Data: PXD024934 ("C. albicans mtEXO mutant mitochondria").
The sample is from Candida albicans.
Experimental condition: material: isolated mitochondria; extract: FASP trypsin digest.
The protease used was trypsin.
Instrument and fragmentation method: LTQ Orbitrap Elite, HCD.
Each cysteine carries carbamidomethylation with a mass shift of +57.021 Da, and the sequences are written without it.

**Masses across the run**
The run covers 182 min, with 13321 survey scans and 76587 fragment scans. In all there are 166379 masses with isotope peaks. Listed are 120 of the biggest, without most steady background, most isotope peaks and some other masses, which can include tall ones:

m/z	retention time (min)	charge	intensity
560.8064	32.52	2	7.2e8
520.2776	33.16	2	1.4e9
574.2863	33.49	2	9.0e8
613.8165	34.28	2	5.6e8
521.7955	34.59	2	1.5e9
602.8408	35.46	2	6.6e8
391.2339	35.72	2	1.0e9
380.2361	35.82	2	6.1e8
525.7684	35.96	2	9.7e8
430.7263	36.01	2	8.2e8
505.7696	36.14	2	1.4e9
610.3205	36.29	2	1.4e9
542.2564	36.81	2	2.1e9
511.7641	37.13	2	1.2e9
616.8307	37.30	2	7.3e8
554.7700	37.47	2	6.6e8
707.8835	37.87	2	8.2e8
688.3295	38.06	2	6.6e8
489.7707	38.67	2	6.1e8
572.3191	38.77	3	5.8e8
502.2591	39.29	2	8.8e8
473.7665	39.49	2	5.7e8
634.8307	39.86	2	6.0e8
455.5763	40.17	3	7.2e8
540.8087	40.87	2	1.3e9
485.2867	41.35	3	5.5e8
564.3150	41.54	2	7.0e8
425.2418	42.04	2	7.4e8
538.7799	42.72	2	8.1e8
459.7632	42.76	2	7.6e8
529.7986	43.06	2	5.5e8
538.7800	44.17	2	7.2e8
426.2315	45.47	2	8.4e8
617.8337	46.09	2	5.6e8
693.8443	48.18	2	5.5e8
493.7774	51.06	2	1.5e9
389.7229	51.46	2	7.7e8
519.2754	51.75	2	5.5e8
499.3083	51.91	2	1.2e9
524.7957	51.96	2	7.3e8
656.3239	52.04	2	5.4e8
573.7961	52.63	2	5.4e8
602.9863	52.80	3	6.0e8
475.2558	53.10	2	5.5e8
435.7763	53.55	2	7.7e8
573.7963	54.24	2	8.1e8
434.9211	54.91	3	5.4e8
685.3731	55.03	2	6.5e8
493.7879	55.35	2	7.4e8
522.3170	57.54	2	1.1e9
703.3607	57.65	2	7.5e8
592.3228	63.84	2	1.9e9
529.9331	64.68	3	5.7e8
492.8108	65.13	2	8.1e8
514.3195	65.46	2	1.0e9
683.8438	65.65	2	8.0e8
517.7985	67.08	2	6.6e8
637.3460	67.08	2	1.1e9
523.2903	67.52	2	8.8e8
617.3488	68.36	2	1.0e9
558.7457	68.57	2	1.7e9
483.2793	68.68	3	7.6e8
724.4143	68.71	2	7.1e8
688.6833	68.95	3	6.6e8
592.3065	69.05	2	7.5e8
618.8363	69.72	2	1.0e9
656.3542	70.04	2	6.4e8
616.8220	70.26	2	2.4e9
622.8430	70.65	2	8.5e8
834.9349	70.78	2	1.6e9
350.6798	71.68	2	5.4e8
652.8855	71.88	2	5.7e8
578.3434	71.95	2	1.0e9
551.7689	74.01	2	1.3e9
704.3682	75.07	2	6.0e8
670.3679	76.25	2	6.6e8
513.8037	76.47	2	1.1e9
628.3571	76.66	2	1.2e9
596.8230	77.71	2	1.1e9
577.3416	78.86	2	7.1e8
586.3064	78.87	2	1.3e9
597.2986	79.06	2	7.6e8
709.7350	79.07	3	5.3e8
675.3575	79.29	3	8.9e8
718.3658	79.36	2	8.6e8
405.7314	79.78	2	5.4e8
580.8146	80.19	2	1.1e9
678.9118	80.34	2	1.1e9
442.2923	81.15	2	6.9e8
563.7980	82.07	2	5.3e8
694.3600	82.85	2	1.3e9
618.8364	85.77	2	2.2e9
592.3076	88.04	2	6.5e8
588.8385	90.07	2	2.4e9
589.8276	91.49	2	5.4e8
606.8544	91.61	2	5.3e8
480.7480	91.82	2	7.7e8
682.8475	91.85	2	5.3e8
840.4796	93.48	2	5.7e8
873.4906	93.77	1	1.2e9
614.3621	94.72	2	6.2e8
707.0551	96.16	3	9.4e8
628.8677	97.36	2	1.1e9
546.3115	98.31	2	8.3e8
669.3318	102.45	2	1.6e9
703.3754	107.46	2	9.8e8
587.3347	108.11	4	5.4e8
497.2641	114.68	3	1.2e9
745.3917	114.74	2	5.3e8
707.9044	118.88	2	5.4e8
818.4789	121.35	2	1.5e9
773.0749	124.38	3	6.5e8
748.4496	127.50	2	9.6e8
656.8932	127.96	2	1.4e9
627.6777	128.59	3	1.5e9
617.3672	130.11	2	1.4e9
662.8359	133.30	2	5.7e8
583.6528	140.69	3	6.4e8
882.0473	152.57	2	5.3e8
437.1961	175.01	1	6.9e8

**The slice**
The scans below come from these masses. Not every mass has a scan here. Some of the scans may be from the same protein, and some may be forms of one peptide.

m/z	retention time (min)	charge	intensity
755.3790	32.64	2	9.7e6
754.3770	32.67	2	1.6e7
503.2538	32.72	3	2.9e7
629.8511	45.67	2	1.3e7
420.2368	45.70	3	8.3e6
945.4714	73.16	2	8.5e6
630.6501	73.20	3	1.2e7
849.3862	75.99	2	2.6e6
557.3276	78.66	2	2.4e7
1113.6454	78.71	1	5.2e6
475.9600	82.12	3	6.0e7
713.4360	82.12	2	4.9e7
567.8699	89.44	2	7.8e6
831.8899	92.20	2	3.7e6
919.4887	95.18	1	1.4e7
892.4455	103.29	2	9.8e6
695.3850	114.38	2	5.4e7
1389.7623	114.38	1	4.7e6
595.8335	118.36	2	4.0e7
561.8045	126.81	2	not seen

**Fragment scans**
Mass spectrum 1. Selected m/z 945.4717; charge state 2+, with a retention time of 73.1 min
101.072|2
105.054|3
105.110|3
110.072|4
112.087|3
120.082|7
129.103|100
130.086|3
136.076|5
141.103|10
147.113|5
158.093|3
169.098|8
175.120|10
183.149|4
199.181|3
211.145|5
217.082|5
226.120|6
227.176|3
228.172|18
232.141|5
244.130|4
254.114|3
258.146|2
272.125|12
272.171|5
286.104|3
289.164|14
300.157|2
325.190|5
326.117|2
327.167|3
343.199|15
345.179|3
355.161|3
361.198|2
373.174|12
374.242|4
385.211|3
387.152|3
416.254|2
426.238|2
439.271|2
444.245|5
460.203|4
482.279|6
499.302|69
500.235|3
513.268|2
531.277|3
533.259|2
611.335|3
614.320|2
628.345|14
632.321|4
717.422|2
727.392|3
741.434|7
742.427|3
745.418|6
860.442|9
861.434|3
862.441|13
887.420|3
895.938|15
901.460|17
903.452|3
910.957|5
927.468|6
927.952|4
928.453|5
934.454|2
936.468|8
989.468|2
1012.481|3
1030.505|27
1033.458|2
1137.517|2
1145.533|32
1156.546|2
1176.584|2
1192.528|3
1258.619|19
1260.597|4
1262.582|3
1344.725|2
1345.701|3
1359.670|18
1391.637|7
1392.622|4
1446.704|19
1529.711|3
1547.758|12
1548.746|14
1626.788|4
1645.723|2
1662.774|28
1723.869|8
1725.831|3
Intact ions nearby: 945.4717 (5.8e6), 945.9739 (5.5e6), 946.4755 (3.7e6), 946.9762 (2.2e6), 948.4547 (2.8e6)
Sequence: VKDTSTLDECLEPLGGR
Reliability: 99%
Ions assigned: 175.120 -> y1, 232.141 -> y2, 289.164 -> y3, 499.302 -> y5, 628.345 -> y6, 741.434 -> y7, 901.460 -> y8, 1030.505 -> y9, 1145.533 -> y10, 1258.619 -> y11, 1359.670 -> y12, 1446.704 -> y13, 1547.758 -> y14, 1662.774 -> y15, 895.938 -> y16^2, 228.172 -> b2, 343.199 -> b3, 444.245 -> b4, 531.277 -> b5, 745.418 -> b7, 860.442 -> b8, 1391.637 -> b12, 158.093 -> y1-NH3, 482.279 -> y5-NH3, 887.420 -> y16-NH3^2, 211.145 -> b2-NH3, 325.190 -> b3-H2O, 426.238 -> b4-H2O, 513.268 -> b5-H2O, 614.320 -> b6-H2O, 416.254 -> a4, 717.422 -> a7, 936.468 -> parent-H2O^2, 217.082 -> int DT, 244.130 -> int KD, 327.167 -> int KDT-H2O, 345.179 -> int KDT, 112.087 -> immonium R-NH3

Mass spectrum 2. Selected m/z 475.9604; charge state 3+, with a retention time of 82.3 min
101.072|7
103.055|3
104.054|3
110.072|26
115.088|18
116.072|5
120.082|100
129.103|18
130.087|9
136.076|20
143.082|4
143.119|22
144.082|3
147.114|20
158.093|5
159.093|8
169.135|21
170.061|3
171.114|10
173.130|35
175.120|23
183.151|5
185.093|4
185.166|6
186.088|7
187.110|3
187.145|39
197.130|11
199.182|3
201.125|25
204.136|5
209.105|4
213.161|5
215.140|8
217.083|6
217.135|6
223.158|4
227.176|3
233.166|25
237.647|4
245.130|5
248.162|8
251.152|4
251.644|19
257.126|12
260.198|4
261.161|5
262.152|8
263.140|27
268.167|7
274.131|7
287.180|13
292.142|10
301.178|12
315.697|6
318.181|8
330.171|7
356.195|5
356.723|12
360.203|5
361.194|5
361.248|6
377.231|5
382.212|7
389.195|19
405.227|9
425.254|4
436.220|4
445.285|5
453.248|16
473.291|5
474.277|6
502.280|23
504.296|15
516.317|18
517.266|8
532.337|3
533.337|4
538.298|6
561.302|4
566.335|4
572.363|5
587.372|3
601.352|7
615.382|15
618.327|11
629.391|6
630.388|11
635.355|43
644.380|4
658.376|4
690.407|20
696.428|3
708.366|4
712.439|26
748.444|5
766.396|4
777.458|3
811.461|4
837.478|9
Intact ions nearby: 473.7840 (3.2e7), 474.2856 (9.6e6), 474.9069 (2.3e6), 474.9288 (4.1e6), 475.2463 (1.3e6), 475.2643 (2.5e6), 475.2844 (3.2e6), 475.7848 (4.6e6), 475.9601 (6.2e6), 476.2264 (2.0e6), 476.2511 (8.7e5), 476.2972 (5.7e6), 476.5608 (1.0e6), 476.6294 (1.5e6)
Sequence: GPHIVPLPVANAIK
Reliability: 99%
Ions assigned: 147.114 -> y1, 260.198 -> y2, 516.317 -> y5, 615.382 -> y6, 712.439 -> y7, 356.723 -> y7^2, 292.142 -> b3, 405.227 -> b4, 504.296 -> b5, 601.352 -> b6, 301.178 -> b6^2, 129.103 -> y1-H2O, 130.087 -> y1-NH3, 274.131 -> b3-H2O, 696.428 -> b7-H2O, 377.231 -> a4, 110.072 -> immonium H

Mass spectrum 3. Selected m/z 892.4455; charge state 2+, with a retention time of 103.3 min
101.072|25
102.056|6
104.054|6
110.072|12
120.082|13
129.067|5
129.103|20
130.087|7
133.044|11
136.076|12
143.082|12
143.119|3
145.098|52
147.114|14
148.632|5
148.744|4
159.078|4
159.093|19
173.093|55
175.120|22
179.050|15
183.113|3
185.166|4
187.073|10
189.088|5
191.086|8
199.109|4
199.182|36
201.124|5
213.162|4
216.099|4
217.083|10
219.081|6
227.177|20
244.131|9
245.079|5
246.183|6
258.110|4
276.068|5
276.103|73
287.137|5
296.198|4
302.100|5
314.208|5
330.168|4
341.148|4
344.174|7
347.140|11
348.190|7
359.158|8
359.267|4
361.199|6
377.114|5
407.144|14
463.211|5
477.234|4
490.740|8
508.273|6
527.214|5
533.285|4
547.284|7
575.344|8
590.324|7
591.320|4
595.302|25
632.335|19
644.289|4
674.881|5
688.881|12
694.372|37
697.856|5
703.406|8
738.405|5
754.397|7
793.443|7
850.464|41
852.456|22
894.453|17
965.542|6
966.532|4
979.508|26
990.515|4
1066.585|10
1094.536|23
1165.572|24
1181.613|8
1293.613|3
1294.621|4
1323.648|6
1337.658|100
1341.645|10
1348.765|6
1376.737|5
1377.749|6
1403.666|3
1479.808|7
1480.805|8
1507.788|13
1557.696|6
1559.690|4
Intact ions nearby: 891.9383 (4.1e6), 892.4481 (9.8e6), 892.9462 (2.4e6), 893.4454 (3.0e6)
Sequence: LLSECDTINYSELVK
Reliability: 99%
Ions assigned: 147.114 -> y1, 246.183 -> y2, 359.267 -> y3, 575.344 -> y5, 738.405 -> y6, 852.456 -> y7, 965.542 -> y8, 1066.585 -> y9, 1181.613 -> y10, 1341.645 -> y11, 227.177 -> b2, 314.208 -> b3, 129.103 -> y1-H2O, 130.087 -> y1-NH3, 296.198 -> b3-H2O, 199.182 -> a2, 102.056 -> immonium E, 133.044 -> immonium C(cam), 136.076 -> immonium Y

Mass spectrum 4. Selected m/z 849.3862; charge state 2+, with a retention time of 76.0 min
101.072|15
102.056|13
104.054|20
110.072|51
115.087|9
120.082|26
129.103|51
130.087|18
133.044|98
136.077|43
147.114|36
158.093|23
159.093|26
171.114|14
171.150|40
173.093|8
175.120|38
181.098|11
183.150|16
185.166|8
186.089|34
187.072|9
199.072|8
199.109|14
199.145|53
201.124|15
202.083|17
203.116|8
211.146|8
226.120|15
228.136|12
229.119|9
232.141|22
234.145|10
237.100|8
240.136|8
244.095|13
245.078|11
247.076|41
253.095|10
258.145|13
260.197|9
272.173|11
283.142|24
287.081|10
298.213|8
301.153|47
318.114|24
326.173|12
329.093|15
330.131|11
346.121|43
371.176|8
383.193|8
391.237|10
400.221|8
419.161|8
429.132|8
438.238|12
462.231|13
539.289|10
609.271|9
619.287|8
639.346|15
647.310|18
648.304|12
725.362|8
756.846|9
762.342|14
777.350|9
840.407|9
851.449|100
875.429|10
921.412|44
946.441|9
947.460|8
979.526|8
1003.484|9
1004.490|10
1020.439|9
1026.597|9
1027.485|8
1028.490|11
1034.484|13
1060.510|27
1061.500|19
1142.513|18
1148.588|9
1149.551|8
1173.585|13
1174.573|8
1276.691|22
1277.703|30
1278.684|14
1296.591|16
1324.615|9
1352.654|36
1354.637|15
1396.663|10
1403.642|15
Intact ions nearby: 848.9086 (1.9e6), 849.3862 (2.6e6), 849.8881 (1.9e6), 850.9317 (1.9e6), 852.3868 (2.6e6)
Sequence: NACPLDSTNWTYQK
Reliability: 99%
Ions assigned: 147.114 -> y1, 438.238 -> y3, 539.289 -> y4, 725.362 -> y5, 1027.485 -> y8, 1142.513 -> y9, 1352.654 -> y11, 756.846 -> y12^2, 186.089 -> b2, 346.121 -> b3, 129.103 -> y1-H2O, 130.087 -> y1-NH3, 258.145 -> y2-NH3, 329.093 -> b3-NH3, 158.093 -> a2, 101.072 -> immonium Q, 133.044 -> immonium C(cam), 136.077 -> immonium Y, 159.093 -> immonium W

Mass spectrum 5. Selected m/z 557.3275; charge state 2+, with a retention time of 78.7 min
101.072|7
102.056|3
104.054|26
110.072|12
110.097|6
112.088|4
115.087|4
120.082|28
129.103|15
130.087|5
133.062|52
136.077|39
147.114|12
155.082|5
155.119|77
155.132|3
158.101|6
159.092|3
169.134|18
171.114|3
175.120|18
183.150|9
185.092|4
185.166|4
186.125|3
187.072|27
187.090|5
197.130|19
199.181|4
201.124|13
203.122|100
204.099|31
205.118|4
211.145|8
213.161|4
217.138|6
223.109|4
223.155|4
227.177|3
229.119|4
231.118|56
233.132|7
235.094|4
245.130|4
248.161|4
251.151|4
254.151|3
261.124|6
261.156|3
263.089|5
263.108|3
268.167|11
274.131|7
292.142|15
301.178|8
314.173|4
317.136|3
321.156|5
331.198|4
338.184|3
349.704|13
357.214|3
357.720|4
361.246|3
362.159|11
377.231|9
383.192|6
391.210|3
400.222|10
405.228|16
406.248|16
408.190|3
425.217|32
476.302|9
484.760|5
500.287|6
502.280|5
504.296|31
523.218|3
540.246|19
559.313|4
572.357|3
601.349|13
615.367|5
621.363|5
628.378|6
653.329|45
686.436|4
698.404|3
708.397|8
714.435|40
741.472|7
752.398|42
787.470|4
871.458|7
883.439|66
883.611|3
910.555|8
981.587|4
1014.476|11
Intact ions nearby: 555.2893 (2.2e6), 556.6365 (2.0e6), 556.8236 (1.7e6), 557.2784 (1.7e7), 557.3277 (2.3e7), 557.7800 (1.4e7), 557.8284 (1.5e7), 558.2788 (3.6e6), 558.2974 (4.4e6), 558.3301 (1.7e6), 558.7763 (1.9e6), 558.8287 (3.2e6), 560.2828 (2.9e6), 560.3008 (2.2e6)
Compared with scan 2, this peptide measures about 312.22 Da lighter. Shared peaks include that scan's b3, b4, b5, b6 and b6^2. Shifted by that mass: that scan's y5 to 204.099 (y2 here), y7 to 400.222 (y4 here).
Sequence: GPHIVPLPVAN
Reliability: 99%
Ions assigned: 133.062 -> y1, 204.099 -> y2, 400.222 -> y4, 155.082 -> b2, 292.142 -> b3, 405.228 -> b4, 504.296 -> b5, 601.349 -> b6, 301.178 -> b6^2, 714.435 -> b7, 357.720 -> b7^2, 406.248 -> b8^2, 910.555 -> b9, 981.587 -> b10, 187.072 -> y2-NH3, 383.192 -> y4-NH3, 274.131 -> b3-H2O, 377.231 -> a4, 476.302 -> a5, 686.436 -> a7, 268.167 -> int PVA, 110.072 -> immonium H

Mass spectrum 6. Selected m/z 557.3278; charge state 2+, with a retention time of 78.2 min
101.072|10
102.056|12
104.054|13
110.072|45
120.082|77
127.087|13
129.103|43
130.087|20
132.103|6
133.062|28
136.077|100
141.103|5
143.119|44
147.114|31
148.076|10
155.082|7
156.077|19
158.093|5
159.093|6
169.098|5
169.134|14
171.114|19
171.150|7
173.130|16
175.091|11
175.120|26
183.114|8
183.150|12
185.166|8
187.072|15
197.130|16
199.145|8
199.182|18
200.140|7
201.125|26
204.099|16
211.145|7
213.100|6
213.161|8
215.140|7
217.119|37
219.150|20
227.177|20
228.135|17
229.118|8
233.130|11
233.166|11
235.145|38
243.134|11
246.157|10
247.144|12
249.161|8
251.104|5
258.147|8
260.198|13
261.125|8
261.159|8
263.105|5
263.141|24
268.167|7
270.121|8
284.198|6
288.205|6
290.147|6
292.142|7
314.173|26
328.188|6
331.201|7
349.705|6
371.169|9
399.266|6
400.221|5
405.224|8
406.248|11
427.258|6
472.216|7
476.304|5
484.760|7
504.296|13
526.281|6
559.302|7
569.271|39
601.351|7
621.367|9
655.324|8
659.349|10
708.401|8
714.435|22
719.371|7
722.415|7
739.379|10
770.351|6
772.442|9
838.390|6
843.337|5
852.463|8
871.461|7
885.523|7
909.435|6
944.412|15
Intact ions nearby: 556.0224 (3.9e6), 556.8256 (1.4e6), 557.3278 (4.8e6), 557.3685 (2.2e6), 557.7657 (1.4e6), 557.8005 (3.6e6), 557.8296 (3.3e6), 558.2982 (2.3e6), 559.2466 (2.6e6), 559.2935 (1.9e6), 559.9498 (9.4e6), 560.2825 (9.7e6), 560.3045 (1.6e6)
Same precursor as scan 5. Shared peaks include scan 5's b4, b5, b6, b7, b8^2, y1, y2 and y4.
Sequence: GPHIVPLPVAN
Reliability: 90%
Ions assigned: 133.062 -> y1, 204.099 -> y2, 400.221 -> y4, 155.082 -> b2, 292.142 -> b3, 405.224 -> b4, 504.296 -> b5, 601.351 -> b6, 714.435 -> b7, 406.248 -> b8^2, 187.072 -> y2-NH3, 127.087 -> a2, 476.304 -> a5, 110.072 -> immonium H

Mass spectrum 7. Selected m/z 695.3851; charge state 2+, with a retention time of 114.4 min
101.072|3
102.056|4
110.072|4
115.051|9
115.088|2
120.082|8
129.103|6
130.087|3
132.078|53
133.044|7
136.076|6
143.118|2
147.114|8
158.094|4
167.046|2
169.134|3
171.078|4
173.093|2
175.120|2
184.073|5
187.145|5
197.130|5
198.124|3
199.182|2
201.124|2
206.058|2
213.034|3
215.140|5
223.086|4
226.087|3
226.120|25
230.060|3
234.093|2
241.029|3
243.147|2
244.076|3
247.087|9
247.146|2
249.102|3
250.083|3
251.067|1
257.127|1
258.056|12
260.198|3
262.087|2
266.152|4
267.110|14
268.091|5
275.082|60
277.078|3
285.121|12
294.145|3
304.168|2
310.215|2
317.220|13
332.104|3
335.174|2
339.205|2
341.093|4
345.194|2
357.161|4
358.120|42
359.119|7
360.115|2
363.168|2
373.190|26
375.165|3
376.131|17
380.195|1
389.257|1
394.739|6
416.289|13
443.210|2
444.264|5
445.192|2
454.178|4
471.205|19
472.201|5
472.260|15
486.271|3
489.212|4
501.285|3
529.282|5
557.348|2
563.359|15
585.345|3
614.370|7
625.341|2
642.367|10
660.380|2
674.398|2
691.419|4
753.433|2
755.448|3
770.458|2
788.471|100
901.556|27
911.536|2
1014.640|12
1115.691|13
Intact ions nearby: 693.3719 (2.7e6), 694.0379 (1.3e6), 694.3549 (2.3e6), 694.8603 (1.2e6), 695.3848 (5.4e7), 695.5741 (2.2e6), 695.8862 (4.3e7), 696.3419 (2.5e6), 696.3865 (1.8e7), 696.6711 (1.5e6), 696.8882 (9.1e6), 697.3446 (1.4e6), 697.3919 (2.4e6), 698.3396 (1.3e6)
Sequence: NCTIIPQFVGLK
Reliability: 99%
Ions assigned: 147.114 -> y1, 260.198 -> y2, 317.220 -> y3, 416.289 -> y4, 563.359 -> y5, 691.419 -> y6, 788.471 -> y7, 394.739 -> y7^2, 901.556 -> y8, 1014.640 -> y9, 1115.691 -> y10, 275.082 -> b2, 376.131 -> b3, 489.212 -> b4, 129.103 -> y1-H2O, 130.087 -> y1-NH3, 258.056 -> b2-NH3, 358.120 -> b3-H2O, 471.205 -> b4-H2O, 247.087 -> a2, 187.145 -> int TI-CO, 197.130 -> int TI-H2O, 198.124 -> int PQ-CO, 215.140 -> int TI, 226.120 -> int PQ, 234.093 -> int CT-CO, 244.076 -> int CT-H2O, 247.146 -> int FV, 262.087 -> int CT, 304.168 -> int FVG, 339.205 -> int IPQ, 373.190 -> int PQF, 472.260 -> int PQFV, 486.271 -> int IPQF, 529.282 -> int PQFVG, 642.367 -> int PQFVGL, 101.072 -> immonium Q, 120.082 -> immonium F, 133.044 -> immonium C(cam)

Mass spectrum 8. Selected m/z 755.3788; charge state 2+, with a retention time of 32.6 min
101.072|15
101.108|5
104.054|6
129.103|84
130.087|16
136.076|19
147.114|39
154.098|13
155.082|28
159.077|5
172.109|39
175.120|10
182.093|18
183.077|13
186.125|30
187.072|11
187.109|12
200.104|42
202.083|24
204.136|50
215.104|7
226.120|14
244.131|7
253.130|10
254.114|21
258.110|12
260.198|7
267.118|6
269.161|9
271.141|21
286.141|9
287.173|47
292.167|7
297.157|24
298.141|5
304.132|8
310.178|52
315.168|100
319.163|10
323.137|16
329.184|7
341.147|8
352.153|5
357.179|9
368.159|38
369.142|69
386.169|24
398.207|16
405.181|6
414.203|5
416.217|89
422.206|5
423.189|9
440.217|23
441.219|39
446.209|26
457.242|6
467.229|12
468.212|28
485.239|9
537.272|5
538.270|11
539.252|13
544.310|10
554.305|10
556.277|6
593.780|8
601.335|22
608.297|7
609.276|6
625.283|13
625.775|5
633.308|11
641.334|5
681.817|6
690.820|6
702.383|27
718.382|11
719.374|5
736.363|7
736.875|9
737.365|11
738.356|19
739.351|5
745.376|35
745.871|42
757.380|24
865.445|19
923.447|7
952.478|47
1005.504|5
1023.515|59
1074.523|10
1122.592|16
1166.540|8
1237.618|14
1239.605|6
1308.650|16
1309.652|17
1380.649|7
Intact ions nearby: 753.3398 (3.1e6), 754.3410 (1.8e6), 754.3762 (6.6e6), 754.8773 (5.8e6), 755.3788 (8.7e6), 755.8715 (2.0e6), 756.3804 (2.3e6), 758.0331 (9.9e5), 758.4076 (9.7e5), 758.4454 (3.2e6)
Sequence: QAADVASYTGKPDGK as its M+2 isotope
Reliability: 99%
Ions assigned: 147.114 -> y1, 204.136 -> y2, 319.163 -> y3, 416.217 -> y4, 544.310 -> y5, 601.335 -> y6, 702.383 -> y7, 865.445 -> y8, 952.478 -> y9, 1023.515 -> y10, 1122.592 -> y11, 1237.618 -> y12, 1308.650 -> y13, 200.104 -> b2, 271.141 -> b3, 386.169 -> b4, 485.239 -> b5, 556.277 -> b6, 129.103 -> y1-H2O, 130.087 -> y1-NH3, 186.125 -> y2-H2O, 187.109 -> y2-NH3, 398.207 -> y4-H2O, 1005.504 -> y10-H2O, 182.093 -> b2-H2O, 183.077 -> b2-NH3, 253.130 -> b3-H2O, 254.114 -> b3-NH3, 368.159 -> b4-H2O, 369.142 -> b4-NH3, 467.229 -> b5-H2O, 468.212 -> b5-NH3, 538.270 -> b6-H2O, 539.252 -> b6-NH3, 1074.523 -> b11-H2O, 101.072 -> a1, 172.109 -> a2, 457.242 -> a5, 745.376 -> parent-H2O^2, 745.871 -> parent-NH3^2, 159.077 -> int AS, 187.072 -> int AD, 215.104 -> int DV, 258.110 -> int AAD, 269.161 -> int TGK-H2O, 286.141 -> int ADV, 287.173 -> int TGK, 352.153 -> int SYT, 357.179 -> int AADV, 423.189 -> int ASYT, 101.108 -> immonium K, 136.076 -> immonium Y, 1309.652 -> y13+i

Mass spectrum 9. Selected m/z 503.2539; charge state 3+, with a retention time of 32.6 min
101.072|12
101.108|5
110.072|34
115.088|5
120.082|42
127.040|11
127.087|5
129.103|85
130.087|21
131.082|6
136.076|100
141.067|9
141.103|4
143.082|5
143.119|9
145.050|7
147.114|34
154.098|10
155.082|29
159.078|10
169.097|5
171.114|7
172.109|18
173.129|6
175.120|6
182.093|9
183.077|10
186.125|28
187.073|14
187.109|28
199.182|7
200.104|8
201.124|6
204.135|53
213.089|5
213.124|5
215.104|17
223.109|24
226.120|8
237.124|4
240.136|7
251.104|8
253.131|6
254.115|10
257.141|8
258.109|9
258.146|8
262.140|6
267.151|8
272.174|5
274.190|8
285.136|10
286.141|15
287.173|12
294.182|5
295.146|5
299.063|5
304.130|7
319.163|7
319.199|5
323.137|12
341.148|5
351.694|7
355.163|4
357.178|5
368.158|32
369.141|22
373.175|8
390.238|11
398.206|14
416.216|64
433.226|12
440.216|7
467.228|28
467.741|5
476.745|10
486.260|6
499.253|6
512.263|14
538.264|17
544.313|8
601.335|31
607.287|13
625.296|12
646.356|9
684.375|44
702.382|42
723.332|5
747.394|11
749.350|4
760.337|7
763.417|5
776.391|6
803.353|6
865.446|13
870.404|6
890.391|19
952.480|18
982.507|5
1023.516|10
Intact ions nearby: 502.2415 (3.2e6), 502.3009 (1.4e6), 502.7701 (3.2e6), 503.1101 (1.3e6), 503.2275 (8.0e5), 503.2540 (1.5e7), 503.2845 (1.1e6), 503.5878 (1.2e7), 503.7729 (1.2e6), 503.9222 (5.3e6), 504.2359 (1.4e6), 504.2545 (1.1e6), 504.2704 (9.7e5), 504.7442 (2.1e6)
Sequence: QAADVASYTGKPDGK
Reliability: 99%
Ions assigned: 147.114 -> y1, 204.135 -> y2, 319.163 -> y3, 416.216 -> y4, 544.313 -> y5, 601.335 -> y6, 702.382 -> y7, 351.694 -> y7^2, 865.446 -> y8, 433.226 -> y8^2, 952.480 -> y9, 476.745 -> y9^2, 1023.516 -> y10, 512.263 -> y10^2, 200.104 -> b2, 129.103 -> y1-H2O, 130.087 -> y1-NH3, 186.125 -> y2-H2O, 187.109 -> y2-NH3, 398.206 -> y4-H2O, 684.375 -> y7-H2O, 467.741 -> y9-H2O^2, 182.093 -> b2-H2O, 183.077 -> b2-NH3, 253.131 -> b3-H2O, 254.115 -> b3-NH3, 368.158 -> b4-H2O, 369.141 -> b4-NH3, 467.228 -> b5-H2O, 538.264 -> b6-H2O, 625.296 -> b7-H2O, 890.391 -> b9-NH3, 101.072 -> a1, 172.109 -> a2, 115.088 -> int AA-CO, 131.082 -> int AS-CO, 141.067 -> int AS-H2O, 143.082 -> int AA, 143.119 -> int VA-CO, 159.078 -> int AS, 171.114 -> int VA, 187.073 -> int AD, 213.089 -> int PD, 215.104 -> int DV, 223.109 -> int SY-CO, 240.136 -> int VAS-H2O, 251.104 -> int SY, 258.109 -> int AAD, 258.146 -> int VAS, 286.141 -> int ADV, 287.173 -> int TGK, 357.178 -> int AADV, 373.175 -> int DVAS, 101.108 -> immonium K, 136.076 -> immonium Y

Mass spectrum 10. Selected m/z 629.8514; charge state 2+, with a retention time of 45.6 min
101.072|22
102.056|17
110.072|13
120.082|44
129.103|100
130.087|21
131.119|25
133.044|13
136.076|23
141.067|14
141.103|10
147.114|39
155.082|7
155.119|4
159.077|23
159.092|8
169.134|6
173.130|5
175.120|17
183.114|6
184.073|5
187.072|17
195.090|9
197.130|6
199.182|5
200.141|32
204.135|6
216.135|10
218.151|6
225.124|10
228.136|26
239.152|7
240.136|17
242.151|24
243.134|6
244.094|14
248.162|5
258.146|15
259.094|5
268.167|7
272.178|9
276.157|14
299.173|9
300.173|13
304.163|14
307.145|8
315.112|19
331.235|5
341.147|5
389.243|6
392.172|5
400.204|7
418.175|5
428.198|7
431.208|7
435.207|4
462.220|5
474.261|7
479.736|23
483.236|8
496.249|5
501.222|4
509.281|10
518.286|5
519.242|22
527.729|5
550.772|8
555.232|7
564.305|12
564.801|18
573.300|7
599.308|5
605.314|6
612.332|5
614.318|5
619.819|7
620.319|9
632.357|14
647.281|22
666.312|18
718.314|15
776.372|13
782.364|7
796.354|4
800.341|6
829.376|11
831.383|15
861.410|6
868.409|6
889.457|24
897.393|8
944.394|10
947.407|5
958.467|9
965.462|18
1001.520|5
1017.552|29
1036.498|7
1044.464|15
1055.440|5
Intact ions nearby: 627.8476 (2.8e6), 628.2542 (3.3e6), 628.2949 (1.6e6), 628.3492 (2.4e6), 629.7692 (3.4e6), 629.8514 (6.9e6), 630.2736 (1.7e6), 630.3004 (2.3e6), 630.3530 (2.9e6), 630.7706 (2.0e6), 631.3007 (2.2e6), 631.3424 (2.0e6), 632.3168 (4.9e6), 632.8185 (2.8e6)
Sequence: IQKLEEELEK
Reliability: 99%
Ions assigned: 147.114 -> y1, 276.157 -> y2, 389.243 -> y3, 518.286 -> y4, 776.372 -> y6, 889.457 -> y7, 1017.552 -> y8, 509.281 -> y8^2, 242.151 -> b2, 129.103 -> y1-H2O, 130.087 -> y1-NH3, 258.146 -> y2-H2O, 564.305 -> y9-H2O^2, 564.801 -> y9-NH3^2, 225.124 -> b2-NH3, 101.072 -> immonium Q, 102.056 -> immonium E

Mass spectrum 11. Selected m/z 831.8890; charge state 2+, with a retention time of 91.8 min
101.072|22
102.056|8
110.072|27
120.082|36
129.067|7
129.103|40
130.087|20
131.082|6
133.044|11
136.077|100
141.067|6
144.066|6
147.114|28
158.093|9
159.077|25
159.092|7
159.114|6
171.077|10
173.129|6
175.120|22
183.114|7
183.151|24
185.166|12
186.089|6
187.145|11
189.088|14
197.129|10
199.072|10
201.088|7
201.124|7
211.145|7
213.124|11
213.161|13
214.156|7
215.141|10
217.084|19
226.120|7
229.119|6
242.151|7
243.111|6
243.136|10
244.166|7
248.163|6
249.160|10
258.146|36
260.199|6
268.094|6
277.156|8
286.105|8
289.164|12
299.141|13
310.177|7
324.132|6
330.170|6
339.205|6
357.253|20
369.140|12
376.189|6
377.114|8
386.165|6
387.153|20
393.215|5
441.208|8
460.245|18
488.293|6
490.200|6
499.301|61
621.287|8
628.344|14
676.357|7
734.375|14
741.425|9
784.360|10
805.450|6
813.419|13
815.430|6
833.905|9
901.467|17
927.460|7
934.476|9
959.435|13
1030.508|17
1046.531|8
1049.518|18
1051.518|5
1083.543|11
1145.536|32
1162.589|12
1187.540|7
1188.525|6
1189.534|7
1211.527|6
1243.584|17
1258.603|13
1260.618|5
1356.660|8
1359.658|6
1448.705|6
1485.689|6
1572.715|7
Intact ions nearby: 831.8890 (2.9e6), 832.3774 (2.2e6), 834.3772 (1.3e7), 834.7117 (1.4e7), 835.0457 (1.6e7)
Compared with scan 1, this peptide measures about 227.17 Da lighter. Shared peaks include that scan's y5, y6, y7, y8, y9, y10, y11 and y12. Moved by the same mass: scan 1's b4 to 217.084 (b2 here).
Sequence: DTSTLDECLEPLGGR
Reliability: 99%
Ions assigned: 175.120 -> y1, 289.164 -> y3, 499.301 -> y5, 628.344 -> y6, 741.425 -> y7, 901.467 -> y8, 1030.508 -> y9, 1145.536 -> y10, 1258.603 -> y11, 1359.658 -> y12, 217.084 -> b2, 158.093 -> y1-NH3, 621.287 -> y11-NH3^2, 199.072 -> b2-H2O, 286.105 -> b3-H2O, 387.153 -> b4-H2O, 189.088 -> a2, 330.170 -> int TLD, 102.056 -> immonium E, 133.044 -> immonium C(cam)

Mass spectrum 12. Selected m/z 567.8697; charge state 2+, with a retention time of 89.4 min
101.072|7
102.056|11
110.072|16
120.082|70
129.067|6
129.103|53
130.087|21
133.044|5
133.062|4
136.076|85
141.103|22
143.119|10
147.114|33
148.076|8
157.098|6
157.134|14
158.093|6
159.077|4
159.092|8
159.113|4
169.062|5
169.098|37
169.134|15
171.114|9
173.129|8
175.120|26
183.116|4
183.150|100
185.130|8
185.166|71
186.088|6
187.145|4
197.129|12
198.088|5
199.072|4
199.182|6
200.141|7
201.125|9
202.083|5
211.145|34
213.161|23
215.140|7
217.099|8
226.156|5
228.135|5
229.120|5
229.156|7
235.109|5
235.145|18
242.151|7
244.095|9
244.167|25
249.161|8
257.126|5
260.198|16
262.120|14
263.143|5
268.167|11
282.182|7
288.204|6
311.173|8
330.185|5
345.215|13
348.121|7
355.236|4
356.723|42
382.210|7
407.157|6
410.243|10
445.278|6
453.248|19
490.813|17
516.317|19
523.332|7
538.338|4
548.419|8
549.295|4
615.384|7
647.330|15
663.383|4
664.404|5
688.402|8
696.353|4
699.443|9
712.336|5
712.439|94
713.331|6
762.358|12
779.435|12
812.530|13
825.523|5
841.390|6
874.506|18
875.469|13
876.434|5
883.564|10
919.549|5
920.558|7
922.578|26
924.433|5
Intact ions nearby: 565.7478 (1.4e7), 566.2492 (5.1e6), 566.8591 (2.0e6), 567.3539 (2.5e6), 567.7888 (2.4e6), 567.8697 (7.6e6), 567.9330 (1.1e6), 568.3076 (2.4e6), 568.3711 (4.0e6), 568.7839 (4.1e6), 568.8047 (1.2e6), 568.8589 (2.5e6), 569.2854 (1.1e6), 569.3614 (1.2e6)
Against scan 2, this peptide measures about 291.13 Da lighter. The peaks in common include scan 2's y1, y2, y5, y6, y7 and y7^2. Shifted by that mass: that scan's b5 to 213.161 (b2 here).
Sequence: IVPLPVANAIK
Reliability: 99%
Ions assigned: 147.114 -> y1, 260.198 -> y2, 445.278 -> y4, 516.317 -> y5, 615.384 -> y6, 712.439 -> y7, 356.723 -> y7^2, 825.523 -> y8, 922.578 -> y9, 213.161 -> b2, 129.103 -> y1-H2O, 130.087 -> y1-NH3, 185.166 -> a2, 257.126 -> int ANA, 268.167 -> int PVA, 382.210 -> int PVAN, 453.248 -> int PVANA

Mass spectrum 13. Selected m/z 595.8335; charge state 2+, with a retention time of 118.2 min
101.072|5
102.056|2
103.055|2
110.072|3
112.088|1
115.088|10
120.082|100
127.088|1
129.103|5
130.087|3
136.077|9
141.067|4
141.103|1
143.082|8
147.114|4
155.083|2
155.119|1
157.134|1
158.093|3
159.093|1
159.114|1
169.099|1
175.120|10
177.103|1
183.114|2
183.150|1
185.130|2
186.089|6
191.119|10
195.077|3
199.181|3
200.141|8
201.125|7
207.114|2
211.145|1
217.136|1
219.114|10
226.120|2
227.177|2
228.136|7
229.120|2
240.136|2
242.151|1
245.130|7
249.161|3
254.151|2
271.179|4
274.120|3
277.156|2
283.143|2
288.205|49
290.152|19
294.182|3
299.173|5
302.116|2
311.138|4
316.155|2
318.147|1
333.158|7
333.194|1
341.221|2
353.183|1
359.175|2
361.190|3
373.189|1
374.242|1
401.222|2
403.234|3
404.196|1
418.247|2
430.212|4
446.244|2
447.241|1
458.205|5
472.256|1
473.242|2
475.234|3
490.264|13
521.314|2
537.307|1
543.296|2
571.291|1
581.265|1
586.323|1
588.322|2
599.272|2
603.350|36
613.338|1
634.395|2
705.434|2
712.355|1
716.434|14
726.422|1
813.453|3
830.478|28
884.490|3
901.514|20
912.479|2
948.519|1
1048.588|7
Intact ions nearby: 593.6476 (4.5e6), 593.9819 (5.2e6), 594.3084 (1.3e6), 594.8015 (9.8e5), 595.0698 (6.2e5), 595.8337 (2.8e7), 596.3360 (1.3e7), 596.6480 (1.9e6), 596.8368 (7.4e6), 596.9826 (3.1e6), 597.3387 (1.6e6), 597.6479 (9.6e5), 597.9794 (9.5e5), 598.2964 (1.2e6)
Sequence: AAFANIISDLR
Reliability: 99%
Ions assigned: 175.120 -> y1, 288.205 -> y2, 403.234 -> y3, 490.264 -> y4, 603.350 -> y5, 716.434 -> y6, 830.478 -> y7, 901.514 -> y8, 1048.588 -> y9, 143.082 -> b2, 290.152 -> b3, 361.190 -> b4, 475.234 -> b5, 588.322 -> b6, 158.093 -> y1-NH3, 271.179 -> y2-NH3, 472.256 -> y4-H2O, 473.242 -> y4-NH3, 586.323 -> y5-NH3, 813.453 -> y7-NH3, 884.490 -> y8-NH3, 458.205 -> b5-NH3, 571.291 -> b6-NH3, 115.088 -> a2, 333.194 -> a4, 447.241 -> a5, 183.114 -> int IS-H2O, 186.089 -> int AN, 191.119 -> int AF-CO, 199.181 -> int II-CO, 200.141 -> int NI-CO, 201.125 -> int IS, 219.114 -> int AF, 227.177 -> int II, 228.136 -> int NI, 229.120 -> int DL, 299.173 -> int ANI, 316.155 -> int ISD, 333.158 -> int FAN, 341.221 -> int NII, 404.196 -> int AFAN, 446.244 -> int FANI, 112.088 -> immonium R-NH3, 120.082 -> immonium F

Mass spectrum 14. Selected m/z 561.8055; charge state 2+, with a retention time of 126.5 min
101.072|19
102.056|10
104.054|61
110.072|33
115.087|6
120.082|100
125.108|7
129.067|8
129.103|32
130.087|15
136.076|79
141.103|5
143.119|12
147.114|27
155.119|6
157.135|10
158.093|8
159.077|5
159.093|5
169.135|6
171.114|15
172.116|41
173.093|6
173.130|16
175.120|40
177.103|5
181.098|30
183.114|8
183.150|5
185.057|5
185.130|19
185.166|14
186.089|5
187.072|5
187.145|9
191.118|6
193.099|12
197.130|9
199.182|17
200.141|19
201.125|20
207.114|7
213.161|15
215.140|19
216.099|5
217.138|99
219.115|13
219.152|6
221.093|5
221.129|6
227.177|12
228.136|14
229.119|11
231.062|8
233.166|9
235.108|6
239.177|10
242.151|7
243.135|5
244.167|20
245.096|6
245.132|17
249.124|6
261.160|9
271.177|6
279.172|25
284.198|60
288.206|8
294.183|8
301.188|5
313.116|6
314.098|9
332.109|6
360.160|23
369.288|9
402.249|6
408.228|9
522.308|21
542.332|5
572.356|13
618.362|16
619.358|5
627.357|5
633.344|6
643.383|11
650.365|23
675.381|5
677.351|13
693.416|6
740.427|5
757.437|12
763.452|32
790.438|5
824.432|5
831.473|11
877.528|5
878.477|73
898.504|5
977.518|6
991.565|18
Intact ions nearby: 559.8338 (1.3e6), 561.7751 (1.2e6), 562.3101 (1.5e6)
Sequence: MLDLQSFIR
Reliability: 99%
Ions assigned: 175.120 -> y1, 288.206 -> y2, 522.308 -> y4, 650.365 -> y5, 763.452 -> y6, 878.477 -> y7, 991.565 -> y8, 245.132 -> b2, 360.160 -> b3, 158.093 -> y1-NH3, 271.177 -> y2-NH3, 633.344 -> y5-NH3, 217.138 -> a2, 101.072 -> immonium Q, 104.054 -> immonium M, 120.082 -> immonium F

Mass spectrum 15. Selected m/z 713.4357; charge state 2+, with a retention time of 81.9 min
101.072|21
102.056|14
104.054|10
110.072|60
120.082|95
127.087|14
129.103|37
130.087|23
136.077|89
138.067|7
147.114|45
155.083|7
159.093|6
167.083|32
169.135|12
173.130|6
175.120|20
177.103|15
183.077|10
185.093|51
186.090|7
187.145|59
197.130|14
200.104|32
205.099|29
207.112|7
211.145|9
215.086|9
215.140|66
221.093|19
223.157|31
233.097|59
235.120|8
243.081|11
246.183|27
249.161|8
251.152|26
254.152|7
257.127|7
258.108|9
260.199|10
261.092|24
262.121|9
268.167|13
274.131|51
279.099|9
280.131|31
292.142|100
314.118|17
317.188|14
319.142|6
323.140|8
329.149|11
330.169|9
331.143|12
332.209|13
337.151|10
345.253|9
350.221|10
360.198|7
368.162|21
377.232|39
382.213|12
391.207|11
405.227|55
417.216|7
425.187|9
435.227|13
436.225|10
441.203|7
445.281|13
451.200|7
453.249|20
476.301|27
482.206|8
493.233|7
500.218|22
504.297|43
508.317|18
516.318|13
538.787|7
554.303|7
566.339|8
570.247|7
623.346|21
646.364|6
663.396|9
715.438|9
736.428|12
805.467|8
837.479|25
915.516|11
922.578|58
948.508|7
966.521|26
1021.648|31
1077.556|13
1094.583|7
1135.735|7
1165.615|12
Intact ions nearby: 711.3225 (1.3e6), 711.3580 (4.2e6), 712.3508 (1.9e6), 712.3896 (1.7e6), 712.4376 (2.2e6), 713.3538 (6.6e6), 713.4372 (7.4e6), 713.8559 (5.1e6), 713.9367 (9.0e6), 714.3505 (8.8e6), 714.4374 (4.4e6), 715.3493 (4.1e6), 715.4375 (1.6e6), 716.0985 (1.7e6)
The same neutral mass as scan 2, at another charge and at about the same time. Recurring here: scan 2's b3, b4, b5, y1, y2 and y5.
Sequence: GPHIVPLPVANAIK
Reliability: 99%
Ions assigned: 147.114 -> y1, 260.199 -> y2, 445.281 -> y4, 516.318 -> y5, 922.578 -> y9, 1021.648 -> y10, 155.083 -> b2, 292.142 -> b3, 405.227 -> b4, 504.297 -> b5, 129.103 -> y1-H2O, 130.087 -> y1-NH3, 274.131 -> b3-H2O, 127.087 -> a2, 377.232 -> a4, 476.301 -> a5, 257.127 -> int ANA, 268.167 -> int PVA, 350.221 -> int HIV, 382.213 -> int PVAN, 453.249 -> int PVANA, 110.072 -> immonium H

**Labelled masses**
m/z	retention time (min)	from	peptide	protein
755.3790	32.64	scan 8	QAADVASYTGKPDGK as its M+2 isotope	PRP13
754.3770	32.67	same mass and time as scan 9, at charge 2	QAADVASYTGKPDGK	PRP13
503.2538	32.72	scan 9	QAADVASYTGKPDGK	PRP13
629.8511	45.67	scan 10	IQKLEEELEK	PRP13
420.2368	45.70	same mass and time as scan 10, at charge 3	IQKLEEELEK	PRP13
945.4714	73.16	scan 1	VKDTSTLDECLEPLGGR	PRP13
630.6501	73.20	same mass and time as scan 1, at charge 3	VKDTSTLDECLEPLGGR	PRP13
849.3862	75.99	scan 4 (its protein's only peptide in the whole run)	NACPLDSTNWTYQK	HRT1 (rests on one peptide)
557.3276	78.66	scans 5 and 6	GPHIVPLPVAN	Small ribosomal subunit protein uS19m (A0A1D8PTL2)
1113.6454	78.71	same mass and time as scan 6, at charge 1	GPHIVPLPVAN	Small ribosomal subunit protein uS19m (A0A1D8PTL2)
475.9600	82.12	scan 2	GPHIVPLPVANAIK	Small ribosomal subunit protein uS19m (A0A1D8PTL2)
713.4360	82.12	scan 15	GPHIVPLPVANAIK	Small ribosomal subunit protein uS19m (A0A1D8PTL2)
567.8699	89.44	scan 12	IVPLPVANAIK	Small ribosomal subunit protein uS19m (A0A1D8PTL2)
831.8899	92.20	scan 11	DTSTLDECLEPLGGR	PRP13
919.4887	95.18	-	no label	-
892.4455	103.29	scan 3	LLSECDTINYSELVK	PRP13
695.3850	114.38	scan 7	NCTIIPQFVGLK	Small ribosomal subunit protein uS19m (A0A1D8PTL2)
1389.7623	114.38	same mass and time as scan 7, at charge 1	NCTIIPQFVGLK	Small ribosomal subunit protein uS19m (A0A1D8PTL2)
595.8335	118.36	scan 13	AAFANIISDLR	PRP13
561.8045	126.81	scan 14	MLDLQSFIR	PRP13

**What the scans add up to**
- Scans 1, 3, 8, 9, 10, 11, 13 and 14: 7 peptides of Mitochondrial escape protein 2 (PRP13, Q5A061). These scans cover residues 640-665, 717-731, 775-785, 806-815 and 846-860 of its 867 residues.
- Scans 2, 5, 6, 7, 12 and 15: 4 peptides of Small ribosomal subunit protein uS19m (CAALFM_CR07760WA, A0A1D8PTL2). These scans cover residues 16-29 and 40-51 of its 91 residues.